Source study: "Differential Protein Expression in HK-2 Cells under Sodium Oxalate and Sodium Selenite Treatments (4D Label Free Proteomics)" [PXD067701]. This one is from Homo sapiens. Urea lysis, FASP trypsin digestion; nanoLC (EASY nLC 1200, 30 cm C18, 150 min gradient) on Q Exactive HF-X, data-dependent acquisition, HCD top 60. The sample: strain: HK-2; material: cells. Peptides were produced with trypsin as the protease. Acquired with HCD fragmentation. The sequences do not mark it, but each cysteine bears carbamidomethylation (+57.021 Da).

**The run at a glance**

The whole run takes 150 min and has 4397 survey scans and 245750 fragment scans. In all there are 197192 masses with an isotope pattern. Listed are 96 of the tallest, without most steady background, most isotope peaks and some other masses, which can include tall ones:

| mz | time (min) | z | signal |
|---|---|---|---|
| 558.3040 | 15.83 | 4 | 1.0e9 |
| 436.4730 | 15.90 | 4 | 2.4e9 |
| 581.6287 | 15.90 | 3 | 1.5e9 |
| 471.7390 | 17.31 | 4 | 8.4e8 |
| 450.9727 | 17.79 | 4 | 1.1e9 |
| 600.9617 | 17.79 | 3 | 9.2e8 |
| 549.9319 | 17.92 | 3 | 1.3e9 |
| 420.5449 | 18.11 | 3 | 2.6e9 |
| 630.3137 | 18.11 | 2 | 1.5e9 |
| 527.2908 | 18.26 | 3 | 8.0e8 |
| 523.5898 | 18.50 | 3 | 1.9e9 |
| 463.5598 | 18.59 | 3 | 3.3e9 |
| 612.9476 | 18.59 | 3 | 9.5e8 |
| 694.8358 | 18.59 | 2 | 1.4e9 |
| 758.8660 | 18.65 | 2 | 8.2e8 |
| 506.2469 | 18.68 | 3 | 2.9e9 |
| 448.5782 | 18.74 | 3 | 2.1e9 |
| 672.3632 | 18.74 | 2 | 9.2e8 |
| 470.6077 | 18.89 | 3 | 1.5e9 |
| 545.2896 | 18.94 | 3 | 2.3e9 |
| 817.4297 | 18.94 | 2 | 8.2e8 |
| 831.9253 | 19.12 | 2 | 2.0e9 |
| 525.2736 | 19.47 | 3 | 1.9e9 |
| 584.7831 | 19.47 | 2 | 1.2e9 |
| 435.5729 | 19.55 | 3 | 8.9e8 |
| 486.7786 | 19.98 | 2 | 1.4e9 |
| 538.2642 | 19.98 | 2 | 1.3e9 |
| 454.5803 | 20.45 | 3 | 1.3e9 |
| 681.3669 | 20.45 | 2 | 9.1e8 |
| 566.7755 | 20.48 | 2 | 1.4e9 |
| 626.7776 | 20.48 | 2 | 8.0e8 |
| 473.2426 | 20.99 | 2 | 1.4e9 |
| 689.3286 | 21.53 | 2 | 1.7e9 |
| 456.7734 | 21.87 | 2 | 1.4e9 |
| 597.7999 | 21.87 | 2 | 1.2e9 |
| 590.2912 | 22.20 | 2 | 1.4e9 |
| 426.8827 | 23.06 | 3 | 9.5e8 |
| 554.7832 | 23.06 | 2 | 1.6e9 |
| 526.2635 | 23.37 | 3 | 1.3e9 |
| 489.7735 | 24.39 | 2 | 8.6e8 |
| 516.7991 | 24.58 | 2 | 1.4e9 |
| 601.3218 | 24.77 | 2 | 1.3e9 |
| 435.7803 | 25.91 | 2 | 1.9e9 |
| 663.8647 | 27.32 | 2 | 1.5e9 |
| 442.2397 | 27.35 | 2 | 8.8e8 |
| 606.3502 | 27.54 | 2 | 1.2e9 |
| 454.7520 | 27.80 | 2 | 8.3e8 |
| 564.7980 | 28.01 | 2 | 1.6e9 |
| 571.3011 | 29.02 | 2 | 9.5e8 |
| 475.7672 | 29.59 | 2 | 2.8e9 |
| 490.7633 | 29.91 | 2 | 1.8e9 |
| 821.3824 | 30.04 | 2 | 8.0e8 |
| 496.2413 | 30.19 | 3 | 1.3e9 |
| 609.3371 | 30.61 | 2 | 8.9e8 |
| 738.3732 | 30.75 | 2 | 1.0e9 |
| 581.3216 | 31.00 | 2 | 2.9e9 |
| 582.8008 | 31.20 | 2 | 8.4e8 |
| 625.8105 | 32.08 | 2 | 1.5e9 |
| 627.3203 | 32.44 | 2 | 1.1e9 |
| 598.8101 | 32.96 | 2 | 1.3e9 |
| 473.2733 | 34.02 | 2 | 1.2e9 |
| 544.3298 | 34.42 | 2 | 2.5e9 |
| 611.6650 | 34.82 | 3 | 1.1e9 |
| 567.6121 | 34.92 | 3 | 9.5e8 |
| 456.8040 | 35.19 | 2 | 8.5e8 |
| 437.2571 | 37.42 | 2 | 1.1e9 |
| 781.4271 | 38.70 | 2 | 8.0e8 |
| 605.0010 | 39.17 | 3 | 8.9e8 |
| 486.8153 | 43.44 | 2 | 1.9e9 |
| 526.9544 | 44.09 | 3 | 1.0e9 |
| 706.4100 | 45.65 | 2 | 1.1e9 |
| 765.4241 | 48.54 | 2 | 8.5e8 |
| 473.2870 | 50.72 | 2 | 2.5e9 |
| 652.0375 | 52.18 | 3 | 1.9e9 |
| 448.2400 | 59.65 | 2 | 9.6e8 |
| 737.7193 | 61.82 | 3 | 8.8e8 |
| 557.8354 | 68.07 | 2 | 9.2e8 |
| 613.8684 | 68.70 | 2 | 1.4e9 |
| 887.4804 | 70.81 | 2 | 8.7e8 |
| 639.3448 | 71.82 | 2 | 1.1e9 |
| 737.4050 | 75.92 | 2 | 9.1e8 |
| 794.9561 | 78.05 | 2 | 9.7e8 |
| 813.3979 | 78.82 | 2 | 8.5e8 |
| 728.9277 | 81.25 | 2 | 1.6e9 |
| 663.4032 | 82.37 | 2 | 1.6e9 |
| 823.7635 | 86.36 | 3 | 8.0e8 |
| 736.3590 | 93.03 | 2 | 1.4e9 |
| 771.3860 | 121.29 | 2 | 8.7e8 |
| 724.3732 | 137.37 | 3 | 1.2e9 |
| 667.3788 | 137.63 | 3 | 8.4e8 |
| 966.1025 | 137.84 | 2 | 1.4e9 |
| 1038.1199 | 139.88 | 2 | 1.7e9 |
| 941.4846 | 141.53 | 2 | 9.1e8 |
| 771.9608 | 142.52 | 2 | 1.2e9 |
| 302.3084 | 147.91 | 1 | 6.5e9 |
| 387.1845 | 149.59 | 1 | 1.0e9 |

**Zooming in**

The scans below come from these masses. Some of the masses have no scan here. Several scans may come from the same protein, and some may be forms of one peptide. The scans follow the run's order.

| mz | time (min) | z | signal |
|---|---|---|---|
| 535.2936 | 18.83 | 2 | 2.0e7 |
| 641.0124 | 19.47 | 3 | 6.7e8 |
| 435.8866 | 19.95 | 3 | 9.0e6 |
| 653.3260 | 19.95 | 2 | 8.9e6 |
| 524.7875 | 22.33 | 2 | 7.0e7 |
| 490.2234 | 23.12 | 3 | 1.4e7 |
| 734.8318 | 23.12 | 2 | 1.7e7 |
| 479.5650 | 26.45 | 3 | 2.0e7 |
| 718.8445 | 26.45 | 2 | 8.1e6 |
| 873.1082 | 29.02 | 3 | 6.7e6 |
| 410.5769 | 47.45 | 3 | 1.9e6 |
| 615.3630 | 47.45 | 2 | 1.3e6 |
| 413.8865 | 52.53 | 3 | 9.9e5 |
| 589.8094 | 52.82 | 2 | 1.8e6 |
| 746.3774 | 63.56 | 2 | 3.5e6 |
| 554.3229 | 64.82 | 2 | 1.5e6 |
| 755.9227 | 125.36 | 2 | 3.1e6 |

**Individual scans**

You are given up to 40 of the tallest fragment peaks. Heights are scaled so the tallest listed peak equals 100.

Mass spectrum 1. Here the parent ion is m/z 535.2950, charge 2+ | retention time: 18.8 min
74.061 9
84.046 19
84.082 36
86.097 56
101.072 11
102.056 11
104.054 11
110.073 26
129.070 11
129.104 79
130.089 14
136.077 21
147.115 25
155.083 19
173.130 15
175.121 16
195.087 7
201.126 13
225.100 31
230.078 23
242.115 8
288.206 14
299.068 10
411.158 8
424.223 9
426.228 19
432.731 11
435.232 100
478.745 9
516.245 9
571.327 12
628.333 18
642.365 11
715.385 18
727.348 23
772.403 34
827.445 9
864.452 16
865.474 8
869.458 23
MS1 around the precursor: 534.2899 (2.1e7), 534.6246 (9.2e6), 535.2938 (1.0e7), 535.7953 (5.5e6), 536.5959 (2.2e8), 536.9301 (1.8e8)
Best hit: ISPGSGPGEIR, 99%
From: Band 4.1-like protein 2 (EPB41L2, O43491)
What each peak is: 175.121 = y1, 288.206 = y2, 571.327 = y5, 715.385 = y7, 772.403 = y8, 869.458 = y9, 435.232 = y9++, 478.745 = y10++, 201.126 = b2, 426.228 = y9-H2O++, 424.223 = b5-H2O, 173.130 = a2, 155.083 = int(PG), 242.115 = int(SPG), 84.046 = imm(E-H2O), 86.097 = imm(L/I), 102.056 = imm(E)

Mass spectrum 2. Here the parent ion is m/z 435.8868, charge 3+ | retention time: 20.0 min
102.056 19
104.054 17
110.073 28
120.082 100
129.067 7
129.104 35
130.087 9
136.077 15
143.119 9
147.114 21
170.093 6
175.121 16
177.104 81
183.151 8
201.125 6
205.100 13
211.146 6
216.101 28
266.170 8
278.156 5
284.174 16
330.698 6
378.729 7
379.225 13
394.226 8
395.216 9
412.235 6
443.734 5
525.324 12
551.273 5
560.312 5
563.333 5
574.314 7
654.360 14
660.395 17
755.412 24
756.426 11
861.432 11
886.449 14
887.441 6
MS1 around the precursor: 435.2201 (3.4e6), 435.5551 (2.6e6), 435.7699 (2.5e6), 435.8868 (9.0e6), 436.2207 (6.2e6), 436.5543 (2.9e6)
Best hit: GFTNMTEIQHK, 99%
From: ATP-dependent RNA helicase DDX18 (DDX18, Q9NVP1)
What each peak is: 147.114 = y1, 284.174 = y2, 412.235 = y3, 525.324 = y4, 654.360 = y5, 755.412 = y6, 886.449 = y7, 443.734 = y7++, 551.273 = y9++, 205.100 = b2, 129.104 = y1-H2O, 130.087 = y1-NH3, 394.226 = y3-H2O, 177.104 = a2, 278.156 = a3, 216.101 = int(TN), 102.056 = imm(E), 104.054 = imm(M), 110.073 = imm(H), 120.082 = imm(F)

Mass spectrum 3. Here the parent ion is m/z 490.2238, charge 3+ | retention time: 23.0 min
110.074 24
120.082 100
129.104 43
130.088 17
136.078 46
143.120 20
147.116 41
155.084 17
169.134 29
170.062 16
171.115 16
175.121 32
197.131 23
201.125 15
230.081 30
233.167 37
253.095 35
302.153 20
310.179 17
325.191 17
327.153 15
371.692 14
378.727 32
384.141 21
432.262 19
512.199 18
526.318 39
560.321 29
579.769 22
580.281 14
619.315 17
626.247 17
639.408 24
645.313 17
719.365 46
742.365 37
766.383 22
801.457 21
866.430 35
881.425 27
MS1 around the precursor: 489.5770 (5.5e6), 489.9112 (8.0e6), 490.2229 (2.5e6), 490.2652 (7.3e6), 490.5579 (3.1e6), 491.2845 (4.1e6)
Best hit: DHMQNTPGFMYK, 99%
From: ATP-dependent RNA helicase DDX18 (DDX18, Q9NVP1)
What each peak is: 147.116 = y1, 310.179 = y2, 645.313 = y5, 742.365 = y6, 371.692 = y6++, 253.095 = b2, 384.141 = b3, 512.199 = b4, 626.247 = b5, 129.104 = y1-H2O, 130.088 = y1-NH3, 302.153 = int(PGF), 110.074 = imm(H), 120.082 = imm(F), 136.078 = imm(Y)

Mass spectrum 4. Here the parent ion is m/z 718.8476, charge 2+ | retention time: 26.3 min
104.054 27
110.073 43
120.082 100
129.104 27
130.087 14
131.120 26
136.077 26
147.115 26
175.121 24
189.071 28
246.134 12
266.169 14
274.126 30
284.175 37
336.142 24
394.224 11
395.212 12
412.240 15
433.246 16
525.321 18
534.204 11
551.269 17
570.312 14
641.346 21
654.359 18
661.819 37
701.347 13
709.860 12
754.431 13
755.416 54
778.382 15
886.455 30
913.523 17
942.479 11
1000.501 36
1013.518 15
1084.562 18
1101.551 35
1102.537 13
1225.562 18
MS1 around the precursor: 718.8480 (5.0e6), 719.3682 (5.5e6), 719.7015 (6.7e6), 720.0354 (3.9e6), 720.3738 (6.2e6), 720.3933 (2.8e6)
Against scan 2, this peptide measures about 131.04 Da heavier. Shared peaks include that scan's y1, y2, y3, y4, y5, y6 and y7. Shifted by that mass: that scan's b2 to 336.142 (b3 here).
Best hit: MGFTNMTEIQHK, 99%
From: ATP-dependent RNA helicase DDX18 (DDX18, Q9NVP1)
What each peak is: 147.115 = y1, 284.175 = y2, 412.240 = y3, 525.321 = y4, 654.359 = y5, 755.416 = y6, 886.455 = y7, 1000.501 = y8, 1101.551 = y9, 189.071 = b2, 336.142 = b3, 129.104 = y1-H2O, 130.087 = y1-NH3, 394.224 = y3-H2O, 395.212 = y3-NH3, 534.204 = b5-NH3, 104.054 = imm(M), 110.073 = imm(H), 120.082 = imm(F)

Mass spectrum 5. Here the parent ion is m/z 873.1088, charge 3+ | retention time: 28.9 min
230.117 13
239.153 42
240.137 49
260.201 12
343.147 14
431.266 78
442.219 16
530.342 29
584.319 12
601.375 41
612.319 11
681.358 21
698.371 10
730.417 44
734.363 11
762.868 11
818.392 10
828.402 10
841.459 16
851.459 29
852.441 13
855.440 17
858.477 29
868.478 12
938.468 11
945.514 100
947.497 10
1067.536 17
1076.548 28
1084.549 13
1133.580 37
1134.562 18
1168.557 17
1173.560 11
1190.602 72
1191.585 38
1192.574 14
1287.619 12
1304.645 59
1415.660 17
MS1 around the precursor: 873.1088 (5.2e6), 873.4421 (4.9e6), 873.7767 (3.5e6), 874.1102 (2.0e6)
Best hit: QKPMNVGLSETQNGGMSQEAVGNIK, 99%
From: ATP-dependent RNA helicase DDX18 (DDX18, Q9NVP1)
What each peak is: 260.201 = y2, 431.266 = y4, 530.342 = y5, 601.375 = y6, 730.417 = y7, 858.477 = y8, 945.514 = y9, 1076.548 = y10, 1133.580 = y11, 1190.602 = y12, 1304.645 = y13, 698.371 = b6, 868.478 = b8, 1084.549 = b10, 841.459 = y8-NH3, 1173.560 = y12-NH3, 1287.619 = y13-NH3, 1415.660 = y14-NH3, 239.153 = b2-H2O, 240.137 = b2-NH3, 681.358 = b6-NH3, 851.459 = b8-NH3, 1067.536 = b10-NH3, 1168.557 = b11-NH3, 734.363 = b14-NH3++, 762.868 = b15-NH3++, 828.402 = b16-NH3++, 230.117 = int(TQ), 343.147 = int(PMN), 442.219 = int(PMNV)

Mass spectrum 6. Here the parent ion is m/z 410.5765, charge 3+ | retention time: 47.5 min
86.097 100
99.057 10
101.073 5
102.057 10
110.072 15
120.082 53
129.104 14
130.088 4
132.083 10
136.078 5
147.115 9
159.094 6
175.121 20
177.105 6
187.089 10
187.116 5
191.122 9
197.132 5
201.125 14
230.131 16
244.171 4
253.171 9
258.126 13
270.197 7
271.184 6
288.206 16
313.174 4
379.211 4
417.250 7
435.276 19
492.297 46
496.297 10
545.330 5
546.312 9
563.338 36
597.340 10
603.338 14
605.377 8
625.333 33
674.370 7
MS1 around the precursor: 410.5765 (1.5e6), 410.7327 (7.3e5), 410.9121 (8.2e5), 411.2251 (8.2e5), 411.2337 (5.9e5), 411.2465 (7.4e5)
Best hit: LRPEELGFLR, 99%
From: ATP-dependent RNA helicase DDX18 (DDX18, Q9NVP1)
What each peak is: 175.121 = y1, 288.206 = y2, 435.276 = y3, 492.297 = y4, 605.377 = y5, 270.197 = b2, 496.297 = b4, 625.333 = b5, 313.174 = b5++, 271.184 = y2-NH3, 253.171 = b2-NH3, 597.340 = a5, 86.097 = imm(L/I), 102.057 = imm(E), 120.082 = imm(F)

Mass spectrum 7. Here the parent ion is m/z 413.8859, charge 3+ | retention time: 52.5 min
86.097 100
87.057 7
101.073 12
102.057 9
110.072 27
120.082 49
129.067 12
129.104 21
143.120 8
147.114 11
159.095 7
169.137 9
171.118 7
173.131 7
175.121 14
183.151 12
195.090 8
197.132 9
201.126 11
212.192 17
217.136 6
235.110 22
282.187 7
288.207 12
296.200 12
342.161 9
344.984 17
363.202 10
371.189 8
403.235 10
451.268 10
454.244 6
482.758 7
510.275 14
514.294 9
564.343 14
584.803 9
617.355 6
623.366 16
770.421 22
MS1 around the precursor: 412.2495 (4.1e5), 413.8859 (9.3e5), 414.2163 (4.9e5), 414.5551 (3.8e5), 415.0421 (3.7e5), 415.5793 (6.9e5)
Best hit: AGFGHFLFTSR, 99%
From: Cytochrome c oxidase assembly protein COX20, mitochondrial (COX20, Q5RI15)
What each peak is: 175.121 = y1, 363.202 = y3, 510.275 = y4, 623.366 = y5, 770.421 = y6, 454.244 = y7++, 482.758 = y8++, 584.803 = y10++, 129.067 = b2, 101.073 = a2, 195.090 = int(GH), 342.161 = int(FGH), 86.097 = imm(L/I), 110.072 = imm(H), 120.082 = imm(F)

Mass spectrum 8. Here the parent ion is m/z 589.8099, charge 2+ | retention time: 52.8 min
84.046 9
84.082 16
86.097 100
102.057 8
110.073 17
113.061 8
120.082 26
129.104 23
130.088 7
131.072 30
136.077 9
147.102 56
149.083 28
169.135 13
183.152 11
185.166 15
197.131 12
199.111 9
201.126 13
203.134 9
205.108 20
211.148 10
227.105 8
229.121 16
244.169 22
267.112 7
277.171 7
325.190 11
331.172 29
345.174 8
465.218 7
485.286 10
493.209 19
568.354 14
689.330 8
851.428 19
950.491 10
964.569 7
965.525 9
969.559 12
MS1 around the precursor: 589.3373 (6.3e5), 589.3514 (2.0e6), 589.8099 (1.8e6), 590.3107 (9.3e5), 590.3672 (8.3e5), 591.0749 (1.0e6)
Best hit: LDVGFEEELK, 45%
From: ATP-dependent RNA helicase DDX18 (DDX18, Q9NVP1), if the peptide is right
What each peak is: 851.428 = y7, 950.491 = y8, 229.121 = b2, 130.088 = y1-NH3, 201.126 = a2, 84.046 = imm(E-H2O), 84.082 = imm(K-NH3), 86.097 = imm(L/I), 120.082 = imm(F)

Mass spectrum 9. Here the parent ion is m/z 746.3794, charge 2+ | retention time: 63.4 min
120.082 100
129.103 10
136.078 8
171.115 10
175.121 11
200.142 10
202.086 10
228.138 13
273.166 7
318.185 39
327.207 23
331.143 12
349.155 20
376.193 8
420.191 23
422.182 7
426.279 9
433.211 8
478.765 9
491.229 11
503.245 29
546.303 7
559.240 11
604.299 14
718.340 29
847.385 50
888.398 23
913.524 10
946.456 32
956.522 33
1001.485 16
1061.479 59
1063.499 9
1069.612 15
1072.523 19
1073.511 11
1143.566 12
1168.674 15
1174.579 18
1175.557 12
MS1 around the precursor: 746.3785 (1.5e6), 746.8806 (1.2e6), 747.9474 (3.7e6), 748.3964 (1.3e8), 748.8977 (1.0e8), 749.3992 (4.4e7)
Best hit: LGFLDVENTPCAR, 99%
From: Cytochrome c oxidase assembly protein COX20, mitochondrial (COX20, Q5RI15)
What each peak is: 175.121 = y1, 503.245 = y4, 604.299 = y5, 718.340 = y6, 847.385 = y7, 946.456 = y8, 1061.479 = y9, 1174.579 = y10, 171.115 = b2, 318.185 = b3, 546.303 = b5, 376.193 = int(FLD), 433.211 = int(GFLD), 120.082 = imm(F)

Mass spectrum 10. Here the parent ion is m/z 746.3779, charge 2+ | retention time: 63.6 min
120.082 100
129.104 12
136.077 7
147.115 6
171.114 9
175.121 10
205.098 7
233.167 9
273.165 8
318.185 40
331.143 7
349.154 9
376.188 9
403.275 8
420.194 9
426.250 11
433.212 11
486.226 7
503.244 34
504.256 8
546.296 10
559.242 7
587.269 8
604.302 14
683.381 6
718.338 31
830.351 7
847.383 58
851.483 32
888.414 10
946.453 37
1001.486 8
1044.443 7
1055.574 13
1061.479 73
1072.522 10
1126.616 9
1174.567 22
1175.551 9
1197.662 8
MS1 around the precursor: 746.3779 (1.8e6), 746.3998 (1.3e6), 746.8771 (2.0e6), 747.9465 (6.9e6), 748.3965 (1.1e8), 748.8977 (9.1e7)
The same precursor as scan 9 and at about the same time. Shared peaks include that scan's b5, y1, y4, y6, y7, y8, y9 and y10.
Best hit: LGFLDVENTPCAR, 99%
From: Cytochrome c oxidase assembly protein COX20, mitochondrial (COX20, Q5RI15)
What each peak is: 175.121 = y1, 503.244 = y4, 718.338 = y6, 847.383 = y7, 946.453 = y8, 1061.479 = y9, 1174.567 = y10, 171.114 = b2, 318.185 = b3, 546.296 = b5, 587.269 = y5-NH3, 830.351 = y7-NH3, 205.098 = int(GF), 433.212 = int(GFLD), 120.082 = imm(F)

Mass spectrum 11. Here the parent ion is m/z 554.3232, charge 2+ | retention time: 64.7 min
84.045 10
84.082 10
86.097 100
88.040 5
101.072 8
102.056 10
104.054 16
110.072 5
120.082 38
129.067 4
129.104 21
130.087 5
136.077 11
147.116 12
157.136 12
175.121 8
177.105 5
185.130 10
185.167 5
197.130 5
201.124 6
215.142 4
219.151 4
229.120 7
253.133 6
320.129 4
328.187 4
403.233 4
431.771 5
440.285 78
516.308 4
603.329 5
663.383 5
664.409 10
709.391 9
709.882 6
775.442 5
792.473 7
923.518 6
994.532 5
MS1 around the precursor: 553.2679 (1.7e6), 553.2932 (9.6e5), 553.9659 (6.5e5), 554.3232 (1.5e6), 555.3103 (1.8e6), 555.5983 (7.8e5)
Best hit: LAMQTFGVLK, 99%
From: ATP-dependent RNA helicase DDX18 (DDX18, Q9NVP1)
What each peak is: 147.116 = y1, 664.409 = y6, 792.473 = y7, 923.518 = y8, 994.532 = y9, 185.130 = b2, 129.104 = y1-H2O, 130.087 = y1-NH3, 775.442 = y7-NH3, 157.136 = a2, 84.045 = imm(Q-NH3), 84.082 = imm(K-NH3), 86.097 = imm(L/I), 101.072 = imm(Q), 104.054 = imm(M), 120.082 = imm(F)

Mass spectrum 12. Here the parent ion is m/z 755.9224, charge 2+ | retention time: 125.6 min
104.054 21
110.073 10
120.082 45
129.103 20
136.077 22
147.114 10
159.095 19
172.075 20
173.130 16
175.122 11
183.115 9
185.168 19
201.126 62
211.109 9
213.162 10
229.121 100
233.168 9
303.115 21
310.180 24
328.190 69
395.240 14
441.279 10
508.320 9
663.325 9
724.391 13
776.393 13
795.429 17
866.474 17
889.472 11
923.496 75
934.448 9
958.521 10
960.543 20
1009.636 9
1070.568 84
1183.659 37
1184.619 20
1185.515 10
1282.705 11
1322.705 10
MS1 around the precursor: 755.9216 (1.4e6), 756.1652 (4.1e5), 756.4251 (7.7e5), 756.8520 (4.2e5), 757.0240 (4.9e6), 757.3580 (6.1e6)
Best hit: EVVIFGAASELFTK, 99%
From: Hydroxymethylglutaryl-CoA lyase, mitochondrial (HMGCL, P35914)
What each peak is: 147.114 = y1, 395.240 = y3, 508.320 = y4, 724.391 = y6, 795.429 = y7, 866.474 = y8, 923.496 = y9, 1070.568 = y10, 1183.659 = y11, 1282.705 = y12, 229.121 = b2, 328.190 = b3, 441.279 = b4, 129.103 = y1-H2O, 211.109 = b2-H2O, 310.180 = b3-H2O, 201.126 = a2, 185.168 = int(VI-CO), 213.162 = int(VI), 120.082 = imm(F)

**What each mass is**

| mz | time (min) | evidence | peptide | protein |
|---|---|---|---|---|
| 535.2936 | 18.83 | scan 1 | ISPGSGPGEIR | EPB41L2 |
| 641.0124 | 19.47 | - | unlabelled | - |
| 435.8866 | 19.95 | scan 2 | GFTNMTEIQHK | DDX18 |
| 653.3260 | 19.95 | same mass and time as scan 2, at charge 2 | GFTNMTEIQHK | DDX18 |
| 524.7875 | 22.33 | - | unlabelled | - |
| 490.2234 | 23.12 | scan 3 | DHMQNTPGFMYK | DDX18 |
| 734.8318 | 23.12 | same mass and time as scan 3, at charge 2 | DHMQNTPGFMYK | DDX18 |
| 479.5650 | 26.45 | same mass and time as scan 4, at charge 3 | MGFTNMTEIQHK | DDX18 |
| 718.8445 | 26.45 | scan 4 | MGFTNMTEIQHK | DDX18 |
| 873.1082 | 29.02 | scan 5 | QKPMNVGLSETQNGGMSQEAVGNIK | DDX18 |
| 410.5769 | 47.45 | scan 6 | LRPEELGFLR | DDX18 |
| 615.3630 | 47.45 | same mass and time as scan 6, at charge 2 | LRPEELGFLR | DDX18 |
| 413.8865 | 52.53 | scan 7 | AGFGHFLFTSR | COX20 |
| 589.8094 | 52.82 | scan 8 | LDVGFEEELK (only a guess) | DDX18, if the peptide is right |
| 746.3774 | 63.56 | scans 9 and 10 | LGFLDVENTPCAR | COX20 |
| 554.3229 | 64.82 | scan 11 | LAMQTFGVLK | DDX18 |
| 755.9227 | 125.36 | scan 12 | EVVIFGAASELFTK | HMGCL |

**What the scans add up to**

- Scans 2, 3, 4, 5, 6 and 11: 6 peptides of ATP-dependent RNA helicase DDX18 (DDX18, Q9NVP1). These scans cover residues 58-82, 197-208, 263-272, 314-325 and 530-539 of its 670 residues. Scan 8 may belong here too.
- Scans 7, 9 and 10: 2 peptides of Cytochrome c oxidase assembly protein COX20, mitochondrial (COX20, Q5RI15). These scans cover residues 19-31 and 44-54 of its 118 residues.